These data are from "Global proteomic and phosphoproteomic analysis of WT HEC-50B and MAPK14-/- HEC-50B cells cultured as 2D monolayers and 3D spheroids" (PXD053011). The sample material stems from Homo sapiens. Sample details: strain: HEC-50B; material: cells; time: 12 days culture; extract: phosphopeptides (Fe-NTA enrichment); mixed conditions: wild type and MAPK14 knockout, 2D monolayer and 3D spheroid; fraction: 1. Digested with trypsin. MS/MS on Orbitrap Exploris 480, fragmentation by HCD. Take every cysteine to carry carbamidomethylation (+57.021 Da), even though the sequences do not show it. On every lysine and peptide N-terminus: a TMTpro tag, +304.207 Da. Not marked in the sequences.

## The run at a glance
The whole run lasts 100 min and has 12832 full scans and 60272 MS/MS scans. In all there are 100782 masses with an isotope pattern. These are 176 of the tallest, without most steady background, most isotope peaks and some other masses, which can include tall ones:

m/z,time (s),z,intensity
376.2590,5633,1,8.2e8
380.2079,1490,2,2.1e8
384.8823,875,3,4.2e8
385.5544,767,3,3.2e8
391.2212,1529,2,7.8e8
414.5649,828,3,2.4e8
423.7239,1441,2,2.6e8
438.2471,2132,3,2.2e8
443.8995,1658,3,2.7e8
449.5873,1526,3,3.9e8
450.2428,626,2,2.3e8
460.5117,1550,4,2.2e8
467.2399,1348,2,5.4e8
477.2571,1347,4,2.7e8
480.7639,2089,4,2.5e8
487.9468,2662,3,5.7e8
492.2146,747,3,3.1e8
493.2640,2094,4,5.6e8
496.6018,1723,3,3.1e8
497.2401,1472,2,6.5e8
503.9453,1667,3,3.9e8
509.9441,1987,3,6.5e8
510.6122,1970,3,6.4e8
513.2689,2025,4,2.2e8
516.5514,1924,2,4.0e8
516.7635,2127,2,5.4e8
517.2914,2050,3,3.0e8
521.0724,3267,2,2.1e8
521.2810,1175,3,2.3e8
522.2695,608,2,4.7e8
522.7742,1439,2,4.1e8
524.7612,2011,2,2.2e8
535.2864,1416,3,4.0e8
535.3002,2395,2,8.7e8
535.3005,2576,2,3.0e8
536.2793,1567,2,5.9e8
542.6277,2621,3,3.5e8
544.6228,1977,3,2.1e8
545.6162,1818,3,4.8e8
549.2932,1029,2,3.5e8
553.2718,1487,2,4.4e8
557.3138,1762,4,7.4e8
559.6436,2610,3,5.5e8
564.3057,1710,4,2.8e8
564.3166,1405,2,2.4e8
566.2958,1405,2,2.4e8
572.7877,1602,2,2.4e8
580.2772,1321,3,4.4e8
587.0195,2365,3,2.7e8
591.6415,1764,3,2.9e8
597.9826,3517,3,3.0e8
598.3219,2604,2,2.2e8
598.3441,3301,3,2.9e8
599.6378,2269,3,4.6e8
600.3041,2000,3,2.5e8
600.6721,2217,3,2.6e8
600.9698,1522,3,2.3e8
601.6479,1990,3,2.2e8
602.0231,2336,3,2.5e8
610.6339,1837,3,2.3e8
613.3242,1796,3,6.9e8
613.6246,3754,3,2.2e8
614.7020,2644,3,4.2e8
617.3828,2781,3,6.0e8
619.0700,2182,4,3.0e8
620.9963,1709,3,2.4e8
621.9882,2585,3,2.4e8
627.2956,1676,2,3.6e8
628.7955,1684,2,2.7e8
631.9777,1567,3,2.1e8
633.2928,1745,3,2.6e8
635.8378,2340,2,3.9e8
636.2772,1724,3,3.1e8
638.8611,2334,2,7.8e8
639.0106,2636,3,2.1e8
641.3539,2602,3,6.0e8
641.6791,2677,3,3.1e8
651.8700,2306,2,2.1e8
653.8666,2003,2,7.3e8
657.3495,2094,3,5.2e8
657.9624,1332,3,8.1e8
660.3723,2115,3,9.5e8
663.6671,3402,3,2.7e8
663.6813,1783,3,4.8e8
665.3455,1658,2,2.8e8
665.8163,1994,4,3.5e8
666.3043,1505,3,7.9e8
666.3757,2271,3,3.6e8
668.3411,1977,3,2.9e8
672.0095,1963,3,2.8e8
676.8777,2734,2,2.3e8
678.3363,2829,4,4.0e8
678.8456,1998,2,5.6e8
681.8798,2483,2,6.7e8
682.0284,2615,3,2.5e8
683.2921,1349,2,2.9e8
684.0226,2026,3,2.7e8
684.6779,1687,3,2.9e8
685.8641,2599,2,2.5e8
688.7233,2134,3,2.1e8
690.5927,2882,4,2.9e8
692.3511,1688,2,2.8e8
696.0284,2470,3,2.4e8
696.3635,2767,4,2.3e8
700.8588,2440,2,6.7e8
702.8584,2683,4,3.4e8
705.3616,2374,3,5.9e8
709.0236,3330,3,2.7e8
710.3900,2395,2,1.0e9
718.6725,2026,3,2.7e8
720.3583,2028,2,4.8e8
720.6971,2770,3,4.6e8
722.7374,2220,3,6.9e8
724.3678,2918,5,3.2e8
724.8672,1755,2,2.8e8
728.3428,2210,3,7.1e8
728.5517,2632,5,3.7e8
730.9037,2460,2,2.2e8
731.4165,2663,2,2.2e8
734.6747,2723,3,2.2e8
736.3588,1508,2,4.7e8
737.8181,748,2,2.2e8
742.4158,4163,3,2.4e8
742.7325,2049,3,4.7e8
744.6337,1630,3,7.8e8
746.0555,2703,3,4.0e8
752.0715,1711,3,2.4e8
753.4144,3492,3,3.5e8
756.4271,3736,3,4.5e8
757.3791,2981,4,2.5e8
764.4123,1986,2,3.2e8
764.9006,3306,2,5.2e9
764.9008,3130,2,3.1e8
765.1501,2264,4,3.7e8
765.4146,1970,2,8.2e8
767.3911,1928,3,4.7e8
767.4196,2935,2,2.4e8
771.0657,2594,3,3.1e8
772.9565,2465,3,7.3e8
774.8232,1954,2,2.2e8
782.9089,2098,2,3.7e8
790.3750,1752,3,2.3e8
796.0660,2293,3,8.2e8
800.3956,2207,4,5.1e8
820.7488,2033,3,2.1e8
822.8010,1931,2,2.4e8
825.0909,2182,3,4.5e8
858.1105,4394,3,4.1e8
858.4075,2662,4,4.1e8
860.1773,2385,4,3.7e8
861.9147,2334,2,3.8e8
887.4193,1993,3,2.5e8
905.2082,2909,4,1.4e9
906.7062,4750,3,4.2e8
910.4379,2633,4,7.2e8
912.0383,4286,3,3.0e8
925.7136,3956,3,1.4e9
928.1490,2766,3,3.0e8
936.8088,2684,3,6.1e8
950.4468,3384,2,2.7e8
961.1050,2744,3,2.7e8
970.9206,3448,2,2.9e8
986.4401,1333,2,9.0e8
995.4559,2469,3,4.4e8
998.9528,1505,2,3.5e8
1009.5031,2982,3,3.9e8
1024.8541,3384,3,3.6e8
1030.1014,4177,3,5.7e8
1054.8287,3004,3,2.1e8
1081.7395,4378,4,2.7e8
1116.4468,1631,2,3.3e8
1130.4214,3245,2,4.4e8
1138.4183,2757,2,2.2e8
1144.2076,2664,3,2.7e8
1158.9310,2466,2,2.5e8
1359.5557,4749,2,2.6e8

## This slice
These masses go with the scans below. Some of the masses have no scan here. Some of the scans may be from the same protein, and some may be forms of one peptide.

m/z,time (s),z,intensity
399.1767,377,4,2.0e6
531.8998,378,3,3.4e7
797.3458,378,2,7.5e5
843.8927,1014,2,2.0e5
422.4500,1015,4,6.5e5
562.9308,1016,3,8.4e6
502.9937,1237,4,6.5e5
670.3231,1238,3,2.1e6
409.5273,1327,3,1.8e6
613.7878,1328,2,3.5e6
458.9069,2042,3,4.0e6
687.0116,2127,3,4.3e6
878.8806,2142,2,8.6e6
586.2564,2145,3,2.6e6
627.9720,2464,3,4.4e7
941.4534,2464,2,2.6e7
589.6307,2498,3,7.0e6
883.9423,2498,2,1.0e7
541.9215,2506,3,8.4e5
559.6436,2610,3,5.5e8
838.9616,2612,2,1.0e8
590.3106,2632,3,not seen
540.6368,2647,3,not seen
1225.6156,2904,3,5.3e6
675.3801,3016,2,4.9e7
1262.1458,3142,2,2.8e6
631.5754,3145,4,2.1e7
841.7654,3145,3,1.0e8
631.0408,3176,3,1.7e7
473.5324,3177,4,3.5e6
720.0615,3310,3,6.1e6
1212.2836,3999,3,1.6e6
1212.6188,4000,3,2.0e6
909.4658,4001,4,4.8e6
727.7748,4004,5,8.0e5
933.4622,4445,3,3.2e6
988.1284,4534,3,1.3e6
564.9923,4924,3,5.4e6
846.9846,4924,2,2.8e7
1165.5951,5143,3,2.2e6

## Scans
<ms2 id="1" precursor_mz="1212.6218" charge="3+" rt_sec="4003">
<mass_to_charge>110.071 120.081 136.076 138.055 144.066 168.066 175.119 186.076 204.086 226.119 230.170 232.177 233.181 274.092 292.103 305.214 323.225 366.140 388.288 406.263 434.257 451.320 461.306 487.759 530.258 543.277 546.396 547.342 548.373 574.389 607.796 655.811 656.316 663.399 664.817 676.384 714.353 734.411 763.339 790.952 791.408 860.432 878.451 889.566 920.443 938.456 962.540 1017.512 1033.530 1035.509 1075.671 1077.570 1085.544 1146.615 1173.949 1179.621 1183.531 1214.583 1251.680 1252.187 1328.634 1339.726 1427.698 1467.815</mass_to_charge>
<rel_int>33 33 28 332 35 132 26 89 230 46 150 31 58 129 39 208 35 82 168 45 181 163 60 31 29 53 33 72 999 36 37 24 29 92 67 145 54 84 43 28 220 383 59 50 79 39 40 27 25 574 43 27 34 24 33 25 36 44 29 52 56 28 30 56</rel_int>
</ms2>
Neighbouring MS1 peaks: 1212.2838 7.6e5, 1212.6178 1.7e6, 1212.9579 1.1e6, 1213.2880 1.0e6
Peak identities: y1 451.320, y2 548.373, y3 663.399, y5 938.456, y6 1035.509, y7 1467.815, y7++ 734.411, y8++ 790.952, y11++ 962.540, b1 434.257, b2 547.342, b3 676.384, b4 791.408, b7 1183.531, y5-H2O 920.443, b5-H3PO4 860.432, b7-H3PO4 1085.544, b8-H3PO4 1214.583, b9-H3PO4 1328.634, b10-H3PO4 1427.698, b17-H3PO4++ 1251.680, a1 406.263, precursor-H3PO4+++ 1179.621, internal PQ 226.119, internal IK 546.396, intact tag 305.214, b17-H3PO4++ iso1 1252.187
Potential peptides:
* ELEDS[+79.9663]PQENVSVTEIIKPCDDPK at M+1 | 0.99

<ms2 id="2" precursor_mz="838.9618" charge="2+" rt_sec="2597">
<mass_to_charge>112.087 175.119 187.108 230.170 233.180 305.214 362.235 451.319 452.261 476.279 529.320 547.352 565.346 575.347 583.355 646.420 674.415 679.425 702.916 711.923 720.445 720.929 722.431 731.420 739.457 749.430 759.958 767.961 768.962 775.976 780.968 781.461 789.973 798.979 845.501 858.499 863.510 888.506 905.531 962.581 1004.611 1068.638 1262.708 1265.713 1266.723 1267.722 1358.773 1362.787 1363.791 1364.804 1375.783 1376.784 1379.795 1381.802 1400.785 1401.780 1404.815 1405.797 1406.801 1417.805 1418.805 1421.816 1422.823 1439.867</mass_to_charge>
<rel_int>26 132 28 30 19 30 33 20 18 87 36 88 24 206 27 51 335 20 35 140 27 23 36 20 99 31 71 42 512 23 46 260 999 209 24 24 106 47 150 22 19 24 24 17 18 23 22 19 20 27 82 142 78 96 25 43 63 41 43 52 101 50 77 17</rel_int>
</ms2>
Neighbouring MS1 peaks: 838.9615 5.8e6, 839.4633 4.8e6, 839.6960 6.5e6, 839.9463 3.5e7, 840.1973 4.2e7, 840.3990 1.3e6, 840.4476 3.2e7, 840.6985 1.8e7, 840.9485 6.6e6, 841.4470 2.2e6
Peak identities: y1 175.119, y4 529.320, y6 739.457, b1 362.235, b2 476.279, b3 575.347, b4 674.415, y6-NH3 722.431, y8-H3PO4 905.531, b11-H3PO4 1404.815, b11-H3PO4++ 702.916, a3 547.352, a4 646.420, precursor-H3PO4++ 789.973, internal PLPTR 565.346, imm R-NH3 112.087, intact tag 305.214
Potential peptides:
* GNVVPS[+79.9663]PLPTRR | 0.95
* GNVVPSPLPT[+79.9663]RR | 0.05
The site of the modification is ambiguous.

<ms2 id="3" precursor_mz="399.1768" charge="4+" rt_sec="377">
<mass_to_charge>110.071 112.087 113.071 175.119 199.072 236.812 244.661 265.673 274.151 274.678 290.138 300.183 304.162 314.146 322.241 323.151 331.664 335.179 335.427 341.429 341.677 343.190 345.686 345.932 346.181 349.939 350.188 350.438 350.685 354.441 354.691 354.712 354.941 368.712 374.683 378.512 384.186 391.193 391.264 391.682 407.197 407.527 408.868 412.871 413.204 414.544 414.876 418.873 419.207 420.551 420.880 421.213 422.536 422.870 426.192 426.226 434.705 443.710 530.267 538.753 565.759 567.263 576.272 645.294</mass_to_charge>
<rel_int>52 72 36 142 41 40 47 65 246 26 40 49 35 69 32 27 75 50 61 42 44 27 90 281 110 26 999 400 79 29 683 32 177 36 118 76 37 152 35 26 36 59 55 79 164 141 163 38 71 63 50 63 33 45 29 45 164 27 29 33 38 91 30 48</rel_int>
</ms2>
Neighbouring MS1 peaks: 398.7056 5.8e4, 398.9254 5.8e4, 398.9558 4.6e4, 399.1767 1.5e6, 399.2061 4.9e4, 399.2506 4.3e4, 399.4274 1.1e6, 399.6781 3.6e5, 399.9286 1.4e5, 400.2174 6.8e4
Peak identities: y1 175.119, y2 304.162, y3 391.193, y4++ 274.151, y5++ 331.664, y4-NH3 530.267, y5-NH3 645.294, y5-NH3++ 323.151, y6-NH3++ 391.682, y7-H3PO4++ 434.705, b2-H3PO4++ 265.673, precursor-H3PO4++++ 374.683, imm H 110.071, imm R-NH3 112.087
Potential peptides:
* S[+79.9663]RS[+79.9663]HDRSER | 0.99

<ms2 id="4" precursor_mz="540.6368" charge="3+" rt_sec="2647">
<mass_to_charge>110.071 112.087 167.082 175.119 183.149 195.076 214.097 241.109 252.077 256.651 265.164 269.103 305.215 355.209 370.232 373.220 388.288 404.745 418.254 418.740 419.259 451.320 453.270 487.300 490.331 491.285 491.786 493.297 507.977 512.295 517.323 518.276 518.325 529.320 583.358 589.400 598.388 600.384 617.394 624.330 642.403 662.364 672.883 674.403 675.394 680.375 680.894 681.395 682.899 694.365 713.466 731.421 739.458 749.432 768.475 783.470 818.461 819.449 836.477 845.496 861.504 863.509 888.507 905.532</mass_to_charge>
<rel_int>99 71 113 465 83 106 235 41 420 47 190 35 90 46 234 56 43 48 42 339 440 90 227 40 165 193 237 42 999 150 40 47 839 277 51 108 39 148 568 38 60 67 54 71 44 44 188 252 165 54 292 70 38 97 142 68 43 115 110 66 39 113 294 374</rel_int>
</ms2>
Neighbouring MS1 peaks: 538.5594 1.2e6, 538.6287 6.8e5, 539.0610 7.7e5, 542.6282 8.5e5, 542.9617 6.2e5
Compared with scan 2, this peptide measures about 57.02 Da lighter. Shared peaks include that scan's y1, y4 and y6. Shifted by that mass: scan 2's b2 to 419.259 (b1 here), b3 to 518.325 (b2 here), b4 to 617.394 (b3 here).
Peak identities: y1 175.119, y4 529.320, y4++ 265.164, y5 642.403, y6 739.458, y6++ 370.232, b1 419.259, b2 518.325, b3 617.394, y4-NH3 512.295, y4-NH3++ 256.651, y7-H3PO4++ 404.745, y8-H3PO4 905.532, y8-H3PO4++ 453.270, b5-H3PO4 783.470, b10-H3PO4++ 674.403, a2 490.331, a3 589.400, precursor-H3PO4+++ 507.977, internal PTR 355.209, imm R-NH3 112.087, intact tag 305.215
Potential peptides:
* NVVPS[+79.9663]PLPTRR | 0.99

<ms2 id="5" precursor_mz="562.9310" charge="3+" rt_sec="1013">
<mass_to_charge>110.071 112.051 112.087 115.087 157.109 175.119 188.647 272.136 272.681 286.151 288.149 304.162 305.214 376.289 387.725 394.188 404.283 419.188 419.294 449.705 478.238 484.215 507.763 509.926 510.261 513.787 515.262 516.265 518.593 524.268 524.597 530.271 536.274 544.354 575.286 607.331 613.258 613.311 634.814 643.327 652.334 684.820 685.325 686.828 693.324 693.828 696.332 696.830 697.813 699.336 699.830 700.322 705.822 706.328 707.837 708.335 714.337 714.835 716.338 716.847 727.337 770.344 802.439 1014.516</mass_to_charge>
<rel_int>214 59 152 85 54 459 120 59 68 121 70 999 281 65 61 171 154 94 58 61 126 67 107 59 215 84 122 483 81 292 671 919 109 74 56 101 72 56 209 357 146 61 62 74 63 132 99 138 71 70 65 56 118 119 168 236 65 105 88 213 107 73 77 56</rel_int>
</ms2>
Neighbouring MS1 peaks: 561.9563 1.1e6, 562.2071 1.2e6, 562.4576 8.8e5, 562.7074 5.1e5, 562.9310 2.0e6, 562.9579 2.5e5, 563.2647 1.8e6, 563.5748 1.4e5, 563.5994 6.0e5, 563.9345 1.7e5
Peak identities: y1 175.119, y2 304.162, y3 419.188, y4 575.286, y4++ 288.149, y6++ 394.188, y1-H2O 157.109, y2-H2O 286.151, y6-NH3 770.344, y7-H2O++ 449.705, b2-H3PO4 544.354, b2-H3PO4++ 272.681, b4-H3PO4 802.439, b6-H3PO4 1014.516, b6-H3PO4++ 507.763, b8-H3PO4++ 643.327, precursor-H3PO4+++ 530.271, internal DR 272.136, internal PDRD 484.215, internal PDRDE 613.258, imm R-NH3 112.087, intact tag 305.214
Potential peptides:
* RT[+79.9663]EEPDRDER | 0.99

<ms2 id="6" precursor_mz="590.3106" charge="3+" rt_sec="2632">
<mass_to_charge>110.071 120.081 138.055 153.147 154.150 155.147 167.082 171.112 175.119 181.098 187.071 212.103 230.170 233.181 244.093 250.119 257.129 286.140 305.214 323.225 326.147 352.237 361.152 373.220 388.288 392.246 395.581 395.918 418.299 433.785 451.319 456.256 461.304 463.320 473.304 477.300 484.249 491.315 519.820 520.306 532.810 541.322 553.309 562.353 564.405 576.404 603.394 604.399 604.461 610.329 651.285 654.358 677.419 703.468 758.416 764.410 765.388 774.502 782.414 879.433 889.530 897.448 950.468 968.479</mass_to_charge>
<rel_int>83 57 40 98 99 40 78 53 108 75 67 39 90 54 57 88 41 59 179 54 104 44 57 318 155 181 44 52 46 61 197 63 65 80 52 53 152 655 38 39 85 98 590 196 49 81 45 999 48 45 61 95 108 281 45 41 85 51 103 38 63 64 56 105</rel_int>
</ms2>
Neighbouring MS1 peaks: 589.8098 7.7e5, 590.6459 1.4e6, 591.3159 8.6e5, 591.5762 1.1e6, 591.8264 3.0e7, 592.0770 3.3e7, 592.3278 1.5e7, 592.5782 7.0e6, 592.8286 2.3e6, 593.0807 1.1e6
Peak identities: y1 175.119, y3 373.220, y5 651.285, y5++ 326.147, b1 392.246, b2 491.315, b3 604.399, b4 703.468, b5 774.502, b6 889.530, y4-H3PO4 456.256, y5-H3PO4 553.309, y6-H3PO4 654.358, y7-H3PO4 782.414, y8-H3PO4 897.448, y9-H3PO4 968.479, b2-H2O 473.304, a2 463.320, a3 576.404, internal VA 171.112, internal AD 187.071, internal DQ 244.093, internal VAD 286.140, intact tag 305.214
Potential peptides:
* SVIVADQTPT[+79.9663]PTR | 0.99

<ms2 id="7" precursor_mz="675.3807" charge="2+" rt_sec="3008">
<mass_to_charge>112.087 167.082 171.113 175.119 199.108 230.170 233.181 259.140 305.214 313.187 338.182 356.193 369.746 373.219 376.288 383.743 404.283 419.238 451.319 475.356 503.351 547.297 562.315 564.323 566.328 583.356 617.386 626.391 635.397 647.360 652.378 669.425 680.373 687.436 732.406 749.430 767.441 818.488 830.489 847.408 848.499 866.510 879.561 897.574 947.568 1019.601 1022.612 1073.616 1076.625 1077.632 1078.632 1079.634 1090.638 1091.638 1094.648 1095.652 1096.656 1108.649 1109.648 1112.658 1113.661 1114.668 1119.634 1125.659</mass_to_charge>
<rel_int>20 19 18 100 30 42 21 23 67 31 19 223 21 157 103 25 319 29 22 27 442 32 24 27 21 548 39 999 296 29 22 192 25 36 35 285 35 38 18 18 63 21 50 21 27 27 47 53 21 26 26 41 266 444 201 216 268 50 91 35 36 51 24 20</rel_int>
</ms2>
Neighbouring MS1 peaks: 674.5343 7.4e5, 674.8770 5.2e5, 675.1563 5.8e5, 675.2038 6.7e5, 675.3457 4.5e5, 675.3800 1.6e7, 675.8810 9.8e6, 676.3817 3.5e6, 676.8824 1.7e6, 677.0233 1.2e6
Peak identities: y1 175.119, y3 373.219, y5 583.356, y7 847.408, b1 404.283, b2 503.351, y2-NH3 259.140, y3-NH3 356.193, y5-NH3 566.328, y6-H3PO4 652.378, y7-H3PO4 749.430, y8-H3PO4 848.499, b4-H3PO4 669.425, b6-H3PO4 879.561, a1 376.288, a2 475.356, precursor-H3PO4++ 626.391, internal PT-CO 171.113, internal PT 199.108, imm R-NH3 112.087, intact tag 305.214
Potential peptides:
* VVPS[+79.9663]PLPTR | 0.99

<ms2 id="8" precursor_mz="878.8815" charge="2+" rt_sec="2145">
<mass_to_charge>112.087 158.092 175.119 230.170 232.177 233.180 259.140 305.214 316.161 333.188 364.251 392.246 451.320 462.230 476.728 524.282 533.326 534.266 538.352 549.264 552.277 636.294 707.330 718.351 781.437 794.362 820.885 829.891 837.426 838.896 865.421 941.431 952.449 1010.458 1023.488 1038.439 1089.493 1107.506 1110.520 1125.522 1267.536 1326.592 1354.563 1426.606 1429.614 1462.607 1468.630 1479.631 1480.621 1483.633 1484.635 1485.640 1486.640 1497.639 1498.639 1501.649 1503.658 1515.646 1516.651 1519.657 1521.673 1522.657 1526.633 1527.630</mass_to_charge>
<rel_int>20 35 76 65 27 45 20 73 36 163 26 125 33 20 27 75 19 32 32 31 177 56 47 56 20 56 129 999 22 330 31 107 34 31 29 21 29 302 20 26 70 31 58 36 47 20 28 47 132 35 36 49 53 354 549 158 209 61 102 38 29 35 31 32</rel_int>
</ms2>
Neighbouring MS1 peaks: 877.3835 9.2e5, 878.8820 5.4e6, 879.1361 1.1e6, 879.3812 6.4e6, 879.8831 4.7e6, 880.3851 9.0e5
Peak identities: y1 175.119, y3 333.188, y4 462.230, y5 549.264, y6 636.294, y7 707.330, y8 794.362, y9 941.431, b1 392.246, b2 552.277, y1-NH3 158.092, y2-NH3 259.140, y3-NH3 316.161, y10-H3PO4 1010.458, y11-H3PO4 1107.506, y12-H3PO4 1267.536, b2-H2O 534.266, b4-H3PO4 718.351, b5-H3PO4 865.421, b6-H3PO4 952.449, b7-H3PO4 1023.488, b8-H3PO4 1110.520, b10-H3PO4 1326.592, a1 364.251, a2 524.282, precursor-H3PO4++ 829.891, imm R-NH3 112.087, intact tag 305.214
Potential peptides:
* SCPS[+79.9663]FSASSEGTR | 0.99

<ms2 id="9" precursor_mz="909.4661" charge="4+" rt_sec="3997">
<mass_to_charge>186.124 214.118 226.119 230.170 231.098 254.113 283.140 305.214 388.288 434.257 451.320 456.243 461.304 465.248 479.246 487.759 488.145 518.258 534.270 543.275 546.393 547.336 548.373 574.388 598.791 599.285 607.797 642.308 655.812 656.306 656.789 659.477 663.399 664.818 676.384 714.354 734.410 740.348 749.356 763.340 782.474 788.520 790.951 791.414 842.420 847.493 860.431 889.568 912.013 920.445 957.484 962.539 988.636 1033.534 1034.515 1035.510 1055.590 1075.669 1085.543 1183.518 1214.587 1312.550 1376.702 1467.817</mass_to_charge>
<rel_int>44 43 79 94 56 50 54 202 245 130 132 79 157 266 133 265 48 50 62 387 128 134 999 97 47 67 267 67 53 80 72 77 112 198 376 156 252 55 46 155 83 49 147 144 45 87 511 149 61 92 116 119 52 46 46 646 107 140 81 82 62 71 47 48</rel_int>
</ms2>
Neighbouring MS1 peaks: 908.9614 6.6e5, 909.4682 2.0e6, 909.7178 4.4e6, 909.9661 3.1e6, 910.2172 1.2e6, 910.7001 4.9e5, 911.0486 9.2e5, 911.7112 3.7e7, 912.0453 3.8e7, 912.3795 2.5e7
Peak identities: y1 451.320, y2 548.373, y3 663.399, y6 1035.510, y6++ 518.258, y7 1467.817, y7++ 734.410, y8++ 790.951, y9++ 847.493, y10++ 912.013, y11++ 962.539, y13++ 1055.590, b1 434.257, b2 547.336, b3 676.384, b4 791.414, b7 1183.518, y5-H2O 920.445, b5-H3PO4 860.431, b6-H3PO4 957.484, b7-H3PO4 1085.543, b8-H3PO4 1214.587, internal NV-CO 186.124, internal NV 214.118, internal PQ 226.119, internal TE 231.098, internal PCDD 488.145, internal IK 546.393, internal IIK 659.477, internal EIIK 788.520, intact tag 305.214
Potential peptides:
* ELEDS[+79.9663]PQENVSVTEIIKPCDDPK | 0.99

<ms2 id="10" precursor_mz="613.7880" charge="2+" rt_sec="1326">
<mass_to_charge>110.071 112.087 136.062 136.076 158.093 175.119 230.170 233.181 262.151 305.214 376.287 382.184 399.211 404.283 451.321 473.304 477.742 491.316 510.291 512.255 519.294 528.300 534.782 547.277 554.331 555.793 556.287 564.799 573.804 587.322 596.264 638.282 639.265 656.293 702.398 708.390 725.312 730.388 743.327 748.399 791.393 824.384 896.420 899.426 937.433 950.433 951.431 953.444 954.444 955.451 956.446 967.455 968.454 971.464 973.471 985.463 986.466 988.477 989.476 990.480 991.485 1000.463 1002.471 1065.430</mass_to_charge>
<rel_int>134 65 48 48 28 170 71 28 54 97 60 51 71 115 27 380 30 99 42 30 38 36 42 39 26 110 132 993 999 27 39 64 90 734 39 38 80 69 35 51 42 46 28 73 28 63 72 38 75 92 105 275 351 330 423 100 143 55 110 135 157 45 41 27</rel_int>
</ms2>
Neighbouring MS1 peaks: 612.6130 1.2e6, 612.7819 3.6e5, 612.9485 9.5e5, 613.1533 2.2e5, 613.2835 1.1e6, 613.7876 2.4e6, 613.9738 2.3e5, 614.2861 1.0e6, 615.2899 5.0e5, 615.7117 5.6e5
Peak identities: y1 175.119, y2 262.151, y3 399.211, y5 656.293, b1 404.283, y1-NH3 158.093, y3-NH3 382.184, y5-H2O 638.282, y5-NH3 639.265, y6-H3PO4 725.312, b2-H3PO4 473.304, b4-H3PO4 730.388, b6-H3PO4++ 477.742, a1 376.287, precursor-H3PO4++ 564.799, imm H 110.071, imm R-NH3 112.087, intact tag 305.214
Potential peptides:
* VS[+79.9663]PCHSR | 0.99

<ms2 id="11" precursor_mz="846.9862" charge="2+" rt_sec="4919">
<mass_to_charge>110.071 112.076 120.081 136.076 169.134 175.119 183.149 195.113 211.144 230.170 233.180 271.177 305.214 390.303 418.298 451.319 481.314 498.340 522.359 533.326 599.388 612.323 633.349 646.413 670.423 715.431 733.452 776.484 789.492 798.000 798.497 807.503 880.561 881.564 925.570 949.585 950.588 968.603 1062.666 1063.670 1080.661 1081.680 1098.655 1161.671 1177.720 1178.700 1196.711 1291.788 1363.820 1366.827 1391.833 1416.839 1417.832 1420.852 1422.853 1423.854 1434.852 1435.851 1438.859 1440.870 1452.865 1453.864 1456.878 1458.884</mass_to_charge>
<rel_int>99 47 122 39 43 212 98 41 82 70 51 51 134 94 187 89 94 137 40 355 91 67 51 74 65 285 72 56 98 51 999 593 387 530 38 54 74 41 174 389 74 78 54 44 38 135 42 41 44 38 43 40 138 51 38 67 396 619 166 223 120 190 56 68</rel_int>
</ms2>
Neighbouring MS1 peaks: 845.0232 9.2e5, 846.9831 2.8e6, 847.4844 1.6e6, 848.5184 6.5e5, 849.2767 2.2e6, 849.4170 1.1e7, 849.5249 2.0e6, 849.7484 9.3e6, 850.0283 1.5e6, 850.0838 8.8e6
Peak identities: y1 175.119, y4 498.340, y5 599.388, y6 670.423, y8 880.561, b1 418.298, b2 533.326, b3 646.413, y2-NH3 271.177, y4-NH3 481.314, y9-H3PO4 949.585, y10-H3PO4 1062.666, b4-H3PO4 715.431, b6-H3PO4 925.570, a1 390.303, precursor-H3PO4++ 798.000, intact tag 305.214
Potential peptides:
* LDLS[+79.9663]PLATPIIR | 0.99

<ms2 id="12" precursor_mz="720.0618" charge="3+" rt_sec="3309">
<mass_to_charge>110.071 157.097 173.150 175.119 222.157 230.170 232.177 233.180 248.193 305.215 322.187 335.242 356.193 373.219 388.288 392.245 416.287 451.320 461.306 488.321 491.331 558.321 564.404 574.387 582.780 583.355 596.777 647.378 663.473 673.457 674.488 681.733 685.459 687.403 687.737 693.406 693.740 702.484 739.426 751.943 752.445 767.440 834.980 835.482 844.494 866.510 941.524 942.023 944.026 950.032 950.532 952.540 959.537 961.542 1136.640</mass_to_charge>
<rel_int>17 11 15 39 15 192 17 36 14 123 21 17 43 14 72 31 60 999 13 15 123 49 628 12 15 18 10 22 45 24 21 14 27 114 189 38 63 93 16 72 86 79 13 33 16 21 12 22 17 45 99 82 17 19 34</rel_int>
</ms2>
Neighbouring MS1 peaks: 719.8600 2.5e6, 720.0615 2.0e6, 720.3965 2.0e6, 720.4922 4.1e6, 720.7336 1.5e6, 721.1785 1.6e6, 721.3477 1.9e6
Relative to scan 7, the neutral mass is about 808.42 Da heavier. Shared peaks include that scan's y1, y3 and y5.
Peak identities: y1 175.119, y3 373.219, y5 583.355, y7 767.440, y8 866.510, y11 1136.640, y14++ 751.943, b1 392.245, y3-NH3 356.193, y16-H3PO4++ 834.980, b3-H3PO4 558.321, b10-H3PO4++ 647.378, b12-H3PO4++ 739.426, b14-H3PO4++ 844.494, a2 461.306, precursor-H3PO4+++ 687.403, intact tag 305.215, precursor-H3PO4+++ iso1 687.737, y14++ iso1 752.445
Potential peptides:
* SPS[+79.9663]PLRGNVVPSPLPTR | 0.98

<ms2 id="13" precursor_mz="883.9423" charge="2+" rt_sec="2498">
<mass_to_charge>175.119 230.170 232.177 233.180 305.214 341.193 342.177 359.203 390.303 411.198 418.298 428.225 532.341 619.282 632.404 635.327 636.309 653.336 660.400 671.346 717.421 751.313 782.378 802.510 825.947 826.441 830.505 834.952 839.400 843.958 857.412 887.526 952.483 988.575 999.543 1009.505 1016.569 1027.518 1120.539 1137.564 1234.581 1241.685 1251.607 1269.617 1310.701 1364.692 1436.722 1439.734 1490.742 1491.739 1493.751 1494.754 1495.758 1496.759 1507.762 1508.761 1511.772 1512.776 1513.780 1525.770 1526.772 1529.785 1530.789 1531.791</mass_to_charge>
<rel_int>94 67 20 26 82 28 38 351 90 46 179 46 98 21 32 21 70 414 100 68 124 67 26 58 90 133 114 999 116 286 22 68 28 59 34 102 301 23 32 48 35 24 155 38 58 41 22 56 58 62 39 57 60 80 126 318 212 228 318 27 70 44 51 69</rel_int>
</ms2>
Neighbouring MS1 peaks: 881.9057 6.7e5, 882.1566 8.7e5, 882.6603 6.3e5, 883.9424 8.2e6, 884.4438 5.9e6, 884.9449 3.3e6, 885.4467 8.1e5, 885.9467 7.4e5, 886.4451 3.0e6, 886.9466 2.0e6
Peak identities: y1 175.119, y3 359.203, y6 751.313, b1 418.298, b2 532.341, b3 660.400, b4 717.421, b5 830.505, b6 887.526, b7 1016.569, b9 1241.685, y3-H2O 341.193, y3-NH3 342.177, y4-H3PO4 428.225, y6-H3PO4 653.336, y7-H3PO4 782.378, y8-H3PO4 839.400, y9-H3PO4 952.483, y10-H3PO4 1009.505, y11-H3PO4 1137.564, y12-H3PO4 1251.607, b7-NH3 999.543, b10-H3PO4 1310.701, a1 390.303, a3 632.404, a5 802.510, a7 988.575, precursor-H3PO4++ 834.952, intact tag 305.214
Potential peptides:
* LNQGIGEPQS[+79.9663]PSR | 0.99

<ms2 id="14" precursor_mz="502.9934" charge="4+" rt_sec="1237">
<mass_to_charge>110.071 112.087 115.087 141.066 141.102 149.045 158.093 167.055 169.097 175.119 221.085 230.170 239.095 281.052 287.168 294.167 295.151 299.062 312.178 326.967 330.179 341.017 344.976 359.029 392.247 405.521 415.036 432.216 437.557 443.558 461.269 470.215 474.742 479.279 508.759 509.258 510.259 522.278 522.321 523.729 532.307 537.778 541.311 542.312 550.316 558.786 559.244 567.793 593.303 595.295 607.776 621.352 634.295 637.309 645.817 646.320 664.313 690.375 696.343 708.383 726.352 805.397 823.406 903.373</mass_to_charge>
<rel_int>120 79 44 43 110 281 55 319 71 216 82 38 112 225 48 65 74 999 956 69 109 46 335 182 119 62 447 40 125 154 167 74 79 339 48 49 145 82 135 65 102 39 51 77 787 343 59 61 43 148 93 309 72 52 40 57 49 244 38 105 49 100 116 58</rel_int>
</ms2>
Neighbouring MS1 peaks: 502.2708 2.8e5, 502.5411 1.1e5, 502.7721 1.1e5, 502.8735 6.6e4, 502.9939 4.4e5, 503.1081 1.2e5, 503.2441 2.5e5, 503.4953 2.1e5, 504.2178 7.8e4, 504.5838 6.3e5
Peak identities: y1 175.119, y2 312.178, y5 595.295, y9++ 523.729, y10++ 559.244, y11++ 607.776, y11+++ 405.521, b1 392.247, b2 479.279, b3 550.316, b4 621.352, b5 708.383, y1-NH3 158.093, y2-H2O 294.167, y2-NH3 295.151, y6-H3PO4 664.313, y9-H3PO4++ 474.742, y10-H3PO4++ 510.259, y11-H3PO4++ 558.786, y13-H3PO4++ 645.817, b2-H2O 461.269, b3-H2O 532.307, b5-H2O 690.375, a3 522.321, internal PA-CO 141.102, internal PA 169.097, imm H 110.071, imm R-NH3 112.087, y13-H3PO4++ iso1 646.320
Potential peptides:
* SSAASSPAAGRS[+79.9663]PADHR | 0.99

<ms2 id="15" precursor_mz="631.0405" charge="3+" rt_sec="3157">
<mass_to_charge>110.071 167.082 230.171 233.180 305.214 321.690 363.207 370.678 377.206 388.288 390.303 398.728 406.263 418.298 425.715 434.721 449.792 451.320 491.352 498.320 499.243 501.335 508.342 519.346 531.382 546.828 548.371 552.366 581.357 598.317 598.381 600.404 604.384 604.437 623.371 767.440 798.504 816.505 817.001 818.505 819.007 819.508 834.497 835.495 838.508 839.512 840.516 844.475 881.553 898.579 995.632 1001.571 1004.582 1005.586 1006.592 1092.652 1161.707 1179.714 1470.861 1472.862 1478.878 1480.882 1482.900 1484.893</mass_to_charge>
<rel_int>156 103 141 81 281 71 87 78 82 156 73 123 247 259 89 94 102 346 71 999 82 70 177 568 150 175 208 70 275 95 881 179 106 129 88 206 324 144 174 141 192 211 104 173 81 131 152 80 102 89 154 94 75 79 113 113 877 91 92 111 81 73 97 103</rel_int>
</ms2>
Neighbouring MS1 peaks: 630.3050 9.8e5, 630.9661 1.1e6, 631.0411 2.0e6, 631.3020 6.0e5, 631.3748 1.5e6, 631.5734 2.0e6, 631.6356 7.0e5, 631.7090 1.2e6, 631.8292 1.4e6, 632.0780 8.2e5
Peak identities: y1 451.320, y2 548.371, y5 898.579, y5++ 449.792, y6 995.632, y6++ 498.320, b1 406.263, b2 519.346, y5-NH3 881.553, y8-H3PO4 1161.707, y8-H3PO4++ 581.357, b2-H2O 501.335, b5-H3PO4 798.504, a2 491.352, a3 604.437, precursor-H3PO4+++ 598.381, intact tag 305.214
Potential peptides:
* TLIPS[+79.9663]PPPRPK | 0.99

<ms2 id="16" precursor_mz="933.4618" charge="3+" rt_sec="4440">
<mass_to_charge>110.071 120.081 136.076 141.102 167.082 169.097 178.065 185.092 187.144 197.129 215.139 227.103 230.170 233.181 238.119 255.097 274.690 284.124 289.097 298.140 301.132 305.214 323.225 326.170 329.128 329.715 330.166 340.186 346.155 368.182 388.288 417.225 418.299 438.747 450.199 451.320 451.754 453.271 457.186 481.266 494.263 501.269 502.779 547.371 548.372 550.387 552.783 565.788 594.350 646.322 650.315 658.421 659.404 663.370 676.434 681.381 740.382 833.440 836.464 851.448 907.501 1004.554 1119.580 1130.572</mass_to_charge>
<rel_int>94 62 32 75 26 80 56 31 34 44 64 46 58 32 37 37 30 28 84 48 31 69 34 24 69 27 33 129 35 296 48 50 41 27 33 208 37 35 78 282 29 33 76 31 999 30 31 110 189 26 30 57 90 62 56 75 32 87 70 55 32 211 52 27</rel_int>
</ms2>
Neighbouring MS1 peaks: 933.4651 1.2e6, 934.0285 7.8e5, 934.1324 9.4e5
Peak identities: -
Potential peptides: no reliable match

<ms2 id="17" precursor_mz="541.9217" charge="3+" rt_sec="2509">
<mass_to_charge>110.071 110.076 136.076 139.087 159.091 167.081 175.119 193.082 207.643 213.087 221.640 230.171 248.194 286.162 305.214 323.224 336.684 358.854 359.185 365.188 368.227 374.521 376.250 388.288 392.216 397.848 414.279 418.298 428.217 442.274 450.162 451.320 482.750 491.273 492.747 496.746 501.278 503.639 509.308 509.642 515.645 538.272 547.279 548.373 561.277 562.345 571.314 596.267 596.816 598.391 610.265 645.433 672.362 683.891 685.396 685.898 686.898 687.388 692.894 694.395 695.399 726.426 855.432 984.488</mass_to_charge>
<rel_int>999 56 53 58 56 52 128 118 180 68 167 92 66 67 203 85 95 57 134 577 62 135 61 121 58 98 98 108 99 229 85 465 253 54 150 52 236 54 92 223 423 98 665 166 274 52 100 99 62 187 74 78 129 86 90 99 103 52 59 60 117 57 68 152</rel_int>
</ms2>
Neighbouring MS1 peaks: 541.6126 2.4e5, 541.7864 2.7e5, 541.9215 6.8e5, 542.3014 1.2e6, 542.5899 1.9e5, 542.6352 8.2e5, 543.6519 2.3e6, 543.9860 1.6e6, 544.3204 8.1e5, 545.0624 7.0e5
Peak identities: y2 193.082, b1 442.274, b1++ 221.640, b2 571.314, b2++ 286.162, b3 672.362, b3++ 336.684, b7++ 610.265, b6-H3PO4 984.488, b6-H3PO4++ 492.747, b7-H3PO4++ 561.277, a1 414.279, imm H 110.071, imm W 159.091, intact tag 305.214
Potential peptides:
* HETWS[+79.9663]GHVISS | 0.99

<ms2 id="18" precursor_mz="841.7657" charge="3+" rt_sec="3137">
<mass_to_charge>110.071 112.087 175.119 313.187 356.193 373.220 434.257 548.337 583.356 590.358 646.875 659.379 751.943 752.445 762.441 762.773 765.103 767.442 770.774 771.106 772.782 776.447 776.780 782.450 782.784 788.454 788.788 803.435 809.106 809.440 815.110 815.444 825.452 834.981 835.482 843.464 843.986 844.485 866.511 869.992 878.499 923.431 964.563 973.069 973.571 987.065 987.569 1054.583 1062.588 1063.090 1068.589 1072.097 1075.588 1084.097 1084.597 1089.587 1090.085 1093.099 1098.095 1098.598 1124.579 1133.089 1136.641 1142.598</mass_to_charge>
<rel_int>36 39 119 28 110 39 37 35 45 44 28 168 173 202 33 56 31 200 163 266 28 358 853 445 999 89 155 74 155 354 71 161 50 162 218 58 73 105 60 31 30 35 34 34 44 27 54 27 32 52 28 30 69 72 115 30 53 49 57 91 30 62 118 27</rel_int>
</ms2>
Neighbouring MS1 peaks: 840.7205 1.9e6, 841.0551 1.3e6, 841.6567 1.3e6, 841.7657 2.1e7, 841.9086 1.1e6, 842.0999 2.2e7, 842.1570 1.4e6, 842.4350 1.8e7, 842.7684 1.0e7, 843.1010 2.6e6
Against scan 12, this peptide measures about 365.11 Da heavier. Shared peaks include that scan's y1, y3, y5, y7, y8, y11 and y14++.
Peak identities: y1 175.119, y3 373.220, y5 583.356, y7 767.442, y8 866.511, y11 1136.641, y12++ 646.875, y14++ 751.943, b1 434.257, b2 590.358, y3-NH3 356.193, y10-NH3 1062.588, y16-H3PO4++ 834.981, b3-H3PO4 659.379, b5-H3PO4 923.431, precursor-H3PO4+++ 809.106, internal NVV 313.187, imm R-NH3 112.087, y14++ iso1 752.445, precursor-H3PO4+++ iso1 809.440, y16-H3PO4++ iso1 835.482
Potential peptides:
* ERS[+79.9663]PS[+79.9663]PLRGNVVPSPLPTR | 0.99

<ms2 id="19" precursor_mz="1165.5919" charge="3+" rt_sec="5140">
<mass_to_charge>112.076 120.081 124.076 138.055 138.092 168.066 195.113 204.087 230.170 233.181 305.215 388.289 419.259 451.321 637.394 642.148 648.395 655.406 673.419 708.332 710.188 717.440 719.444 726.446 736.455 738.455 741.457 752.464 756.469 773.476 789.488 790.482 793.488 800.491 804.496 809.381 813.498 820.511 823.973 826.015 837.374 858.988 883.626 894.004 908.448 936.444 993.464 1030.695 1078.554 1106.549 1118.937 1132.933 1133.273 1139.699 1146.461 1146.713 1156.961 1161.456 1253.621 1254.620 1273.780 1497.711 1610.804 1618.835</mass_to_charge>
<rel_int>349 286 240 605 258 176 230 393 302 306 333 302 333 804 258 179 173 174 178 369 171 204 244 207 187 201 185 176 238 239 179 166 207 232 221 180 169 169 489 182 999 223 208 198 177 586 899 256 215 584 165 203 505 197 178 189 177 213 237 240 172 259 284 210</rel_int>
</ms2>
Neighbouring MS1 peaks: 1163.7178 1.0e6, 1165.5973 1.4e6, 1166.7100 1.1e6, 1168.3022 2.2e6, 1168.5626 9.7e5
Peak identities: y1 451.321, y2 883.626, y3 1030.695, y5 1273.780, y5++ 637.394, y8++ 823.973, b1 419.259, b3 708.332, b4 837.374, b5 936.444, b6 993.464, b7 1106.549, b8 1253.621, y10-H3PO4++ 894.004, a4 809.381, a5 908.448, a7 1078.554, imm F 120.081, intact tag 305.215, b8 iso1 1254.620
Potential peptides:
* NCEEVGLFNELAS[+79.9663]PFENEFKK at M+1 | 0.95

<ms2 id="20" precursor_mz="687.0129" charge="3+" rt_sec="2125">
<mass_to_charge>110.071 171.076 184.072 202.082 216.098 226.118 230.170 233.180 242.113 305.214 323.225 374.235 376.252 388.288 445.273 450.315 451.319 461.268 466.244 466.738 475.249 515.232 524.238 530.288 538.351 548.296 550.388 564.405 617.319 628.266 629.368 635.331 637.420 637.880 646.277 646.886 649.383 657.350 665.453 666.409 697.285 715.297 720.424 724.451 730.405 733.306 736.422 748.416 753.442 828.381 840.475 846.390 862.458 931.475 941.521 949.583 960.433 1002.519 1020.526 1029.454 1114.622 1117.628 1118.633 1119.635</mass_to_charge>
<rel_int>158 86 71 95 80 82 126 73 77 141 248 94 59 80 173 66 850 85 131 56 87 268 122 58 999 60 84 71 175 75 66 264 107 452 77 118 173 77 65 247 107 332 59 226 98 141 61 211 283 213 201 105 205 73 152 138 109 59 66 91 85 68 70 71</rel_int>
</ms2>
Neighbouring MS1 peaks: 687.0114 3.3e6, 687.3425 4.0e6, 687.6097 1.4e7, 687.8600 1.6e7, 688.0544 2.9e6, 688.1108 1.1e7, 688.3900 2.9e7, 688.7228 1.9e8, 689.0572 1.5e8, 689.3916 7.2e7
Peak identities: y1 451.319, y2 538.351, y3 666.409, y4 753.442, y5 840.475, y6 941.521, b3 646.277, b4 733.306, b5 846.390, b6 960.433, y3-NH3 649.383, y4-NH3 736.422, b2-H3PO4 461.268, b3-H3PO4 548.296, b3-H2O 628.266, b4-H3PO4 635.331, b4-H2O 715.297, b5-H3PO4 748.416, b5-H2O 828.381, b6-H3PO4 862.458, b7-H2O 1029.454, b8-H3PO4 1020.526, internal NS-H2O 184.072, internal NS 202.082, internal SQ 216.098, intact tag 305.214
Potential peptides:
* S[+79.9663]SSSLNSATSSQSK | 0.80
* SS[+79.9663]SSLNSATSSQSK | 0.15
The site of the modification is ambiguous.

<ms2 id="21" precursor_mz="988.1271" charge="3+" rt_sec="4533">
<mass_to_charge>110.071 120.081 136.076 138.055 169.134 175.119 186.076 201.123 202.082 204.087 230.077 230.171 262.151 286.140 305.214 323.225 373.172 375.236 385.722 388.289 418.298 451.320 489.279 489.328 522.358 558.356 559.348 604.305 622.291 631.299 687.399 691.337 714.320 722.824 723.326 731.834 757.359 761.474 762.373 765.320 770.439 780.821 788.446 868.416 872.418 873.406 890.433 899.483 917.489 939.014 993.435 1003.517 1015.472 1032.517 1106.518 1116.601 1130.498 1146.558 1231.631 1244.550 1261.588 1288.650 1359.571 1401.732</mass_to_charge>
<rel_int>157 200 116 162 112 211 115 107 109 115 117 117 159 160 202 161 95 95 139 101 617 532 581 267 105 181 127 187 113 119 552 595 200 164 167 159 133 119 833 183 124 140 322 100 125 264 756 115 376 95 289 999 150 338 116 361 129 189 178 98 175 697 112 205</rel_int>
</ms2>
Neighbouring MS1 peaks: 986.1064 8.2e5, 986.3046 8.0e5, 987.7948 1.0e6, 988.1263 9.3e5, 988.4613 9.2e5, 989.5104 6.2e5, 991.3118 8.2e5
Peak identities: y1 175.119, y2 262.151, y3 375.236, y4 489.279, y5 604.305, y6 691.337, y7 762.373, y8 890.433, y9 1003.517, y10 1116.601, y11 1231.631, y12 1288.650, y13 1401.732, b1 418.298, b6 1015.472, b7 1130.498, b8 1244.550, b9 1359.571, y8-H2O 872.418, y8-NH3 873.406, b3-H3PO4 558.356, b4-H3PO4 687.399, b5-H3PO4 788.446, b5-H2O 868.416, b6-H3PO4 917.489, b7-H3PO4 1032.517, b8-H3PO4 1146.558, b9-H3PO4 1261.588, internal SL 201.123, internal NS 202.082, internal DN 230.077, internal LGD 286.140, internal SLGD 373.172, intact tag 305.214
Potential peptides:
* LAS[+79.9663]ETEDNDNSLGDILQASDNLSR at M+1 | 0.99

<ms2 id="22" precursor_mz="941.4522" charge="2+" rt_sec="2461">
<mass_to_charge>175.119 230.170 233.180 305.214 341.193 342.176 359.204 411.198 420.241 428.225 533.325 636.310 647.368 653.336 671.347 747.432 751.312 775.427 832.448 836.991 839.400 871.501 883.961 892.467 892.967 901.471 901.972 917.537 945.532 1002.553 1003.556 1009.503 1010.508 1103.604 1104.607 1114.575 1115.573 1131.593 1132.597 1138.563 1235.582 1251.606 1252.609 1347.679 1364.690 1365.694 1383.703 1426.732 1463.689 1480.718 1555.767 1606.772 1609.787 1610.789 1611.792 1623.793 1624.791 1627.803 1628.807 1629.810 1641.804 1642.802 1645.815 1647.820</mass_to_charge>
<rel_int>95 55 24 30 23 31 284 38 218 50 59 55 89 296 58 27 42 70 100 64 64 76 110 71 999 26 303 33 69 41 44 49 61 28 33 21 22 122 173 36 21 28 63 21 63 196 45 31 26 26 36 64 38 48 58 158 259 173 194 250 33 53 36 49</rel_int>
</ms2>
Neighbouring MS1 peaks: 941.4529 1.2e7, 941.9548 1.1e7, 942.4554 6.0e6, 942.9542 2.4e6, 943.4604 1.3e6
Relative to scan 13, this peptide measures about 115.02 Da heavier. The peaks in common include that scan's y1, y3 and y6. Shifted by that mass: scan 13's b1 to 533.325 (b2 here), b2 to 647.368 (b3 here), b3 to 775.427 (b4 here), b4 to 832.448 (b5 here), b5 to 945.532 (b6 here).
Peak identities: y1 175.119, y3 359.204, y6 751.312, b1 420.241, b2 533.325, b3 647.368, b4 775.427, b5 832.448, b6 945.532, b7 1002.553, b8 1131.593, y3-H2O 341.193, y3-NH3 342.176, y4-H3PO4 428.225, y6-H3PO4 653.336, y8-H3PO4 839.400, y10-H3PO4 1009.503, y12-H3PO4 1251.606, y13-H3PO4 1364.690, b8-NH3 1114.575, a4 747.432, a6 917.537, a8 1103.604, precursor-H3PO4++ 892.467, intact tag 305.214, b7 iso1 1003.556, y10-H3PO4 iso1 1010.508, a8 iso1 1104.607, b8-NH3 iso1 1115.573
Potential peptides:
* DLNQGIGEPQS[+79.9663]PSR | 0.99

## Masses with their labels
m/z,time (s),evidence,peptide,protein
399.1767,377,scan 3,S[+79.9663]RS[+79.9663]HDRSER,LUC7L3
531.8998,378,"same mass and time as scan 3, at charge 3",S[+79.9663]RS[+79.9663]HDRSER,LUC7L3
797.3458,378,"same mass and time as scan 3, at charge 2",S[+79.9663]RS[+79.9663]HDRSER,LUC7L3
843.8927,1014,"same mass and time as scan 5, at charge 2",RT[+79.9663]EEPDRDER,LUC7L3
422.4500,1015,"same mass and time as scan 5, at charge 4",RT[+79.9663]EEPDRDER,LUC7L3
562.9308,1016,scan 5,RT[+79.9663]EEPDRDER,LUC7L3
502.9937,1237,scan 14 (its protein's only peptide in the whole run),SSAASSPAAGRS[+79.9663]PADHR,SOX4 (rests on one peptide)
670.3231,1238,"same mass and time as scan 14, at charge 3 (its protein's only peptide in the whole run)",SSAASSPAAGRS[+79.9663]PADHR,SOX4 (rests on one peptide)
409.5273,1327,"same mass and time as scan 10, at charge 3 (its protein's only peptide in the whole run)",VS[+79.9663]PCHSR,KAZN (rests on one peptide)
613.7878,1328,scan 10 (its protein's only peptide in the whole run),VS[+79.9663]PCHSR,KAZN (rests on one peptide)
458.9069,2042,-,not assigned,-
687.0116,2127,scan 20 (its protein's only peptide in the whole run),S[+79.9663]SSSLNSATSSQSK (site uncertain),DNAJC21 (rests on one peptide)
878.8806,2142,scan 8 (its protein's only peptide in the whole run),SCPS[+79.9663]FSASSEGTR,DCK (rests on one peptide)
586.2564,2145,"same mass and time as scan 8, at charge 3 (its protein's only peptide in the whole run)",SCPS[+79.9663]FSASSEGTR,DCK (rests on one peptide)
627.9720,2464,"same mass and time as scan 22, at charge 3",DLNQGIGEPQS[+79.9663]PSR,EFHD2
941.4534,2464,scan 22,DLNQGIGEPQS[+79.9663]PSR,EFHD2
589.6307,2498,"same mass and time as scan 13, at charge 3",LNQGIGEPQS[+79.9663]PSR,EFHD2
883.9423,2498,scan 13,LNQGIGEPQS[+79.9663]PSR,EFHD2
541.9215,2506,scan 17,HETWS[+79.9663]GHVISS,CARHSP1
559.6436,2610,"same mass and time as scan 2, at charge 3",GNVVPS[+79.9663]PLPTRR (site uncertain),CARHSP1
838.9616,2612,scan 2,GNVVPS[+79.9663]PLPTRR (site uncertain),CARHSP1
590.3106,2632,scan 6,SVIVADQTPT[+79.9663]PTR,ATF2
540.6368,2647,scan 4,NVVPS[+79.9663]PLPTRR,CARHSP1
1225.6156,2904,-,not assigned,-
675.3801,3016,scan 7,VVPS[+79.9663]PLPTR,CARHSP1
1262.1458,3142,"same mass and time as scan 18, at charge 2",ERS[+79.9663]PS[+79.9663]PLRGNVVPSPLPTR,CARHSP1
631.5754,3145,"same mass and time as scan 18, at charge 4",ERS[+79.9663]PS[+79.9663]PLRGNVVPSPLPTR,CARHSP1
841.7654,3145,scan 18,ERS[+79.9663]PS[+79.9663]PLRGNVVPSPLPTR,CARHSP1
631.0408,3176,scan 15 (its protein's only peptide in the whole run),TLIPS[+79.9663]PPPRPK,GGA3 (rests on one peptide)
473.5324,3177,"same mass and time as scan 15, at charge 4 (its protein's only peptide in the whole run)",TLIPS[+79.9663]PPPRPK,GGA3 (rests on one peptide)
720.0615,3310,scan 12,SPS[+79.9663]PLRGNVVPSPLPTR,CARHSP1
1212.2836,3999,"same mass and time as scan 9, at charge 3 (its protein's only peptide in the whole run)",ELEDS[+79.9663]PQENVSVTEIIKPCDDPK,DNAJC21 (rests on one peptide)
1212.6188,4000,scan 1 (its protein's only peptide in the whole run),ELEDS[+79.9663]PQENVSVTEIIKPCDDPK at M+1,DNAJC21 (rests on one peptide)
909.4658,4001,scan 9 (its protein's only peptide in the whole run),ELEDS[+79.9663]PQENVSVTEIIKPCDDPK,DNAJC21 (rests on one peptide)
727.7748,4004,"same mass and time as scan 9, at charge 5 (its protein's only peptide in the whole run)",ELEDS[+79.9663]PQENVSVTEIIKPCDDPK,DNAJC21 (rests on one peptide)
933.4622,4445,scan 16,not assigned,-
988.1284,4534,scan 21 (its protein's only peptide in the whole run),LAS[+79.9663]ETEDNDNSLGDILQASDNLSR at M+1,GGA3 (rests on one peptide)
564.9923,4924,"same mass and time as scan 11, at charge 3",LDLS[+79.9663]PLATPIIR,ATF2
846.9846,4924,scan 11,LDLS[+79.9663]PLATPIIR,ATF2
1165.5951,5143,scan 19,NCEEVGLFNELAS[+79.9663]PFENEFKK at M+1,ATF2

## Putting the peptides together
- Scans 1, 9 and 20: 2 peptides of DnaJ homolog subfamily C member 21 (DNAJC21, Q5F1R6). These scans cover residues 426-448 and 511-524 of its 531 residues.
- Scans 2, 4, 7, 12, 17 and 18: 6 peptides of Calcium-regulated heat-stable protein 1 (CARHSP1, Q9Y2V2). These scans cover residues 28-47 and 137-147 of its 147 residues.
- Scans 3 and 5: 2 peptides of Luc7-like protein 3 (LUC7L3, O95232). These scans cover residues 237-246 and 333-341 of its 432 residues.
- Scans 6, 11 and 19: 3 peptides of Cyclic AMP-dependent transcription factor ATF-2 (ATF2, P15336). These scans cover residues 62-74, 78-98 and 109-120 of its 505 residues.
- Scans 13 and 22: 2 peptides of EF-hand domain-containing protein D2 (EFHD2, Q96C19). These scans cover residues 64-77 of its 240 residues.
- Scans 15 and 21: 2 peptides of ADP-ribosylation factor-binding protein GGA3 (GGA3, Q9NZ52). These scans cover residues 155-165 and 265-288 of its 723 residues.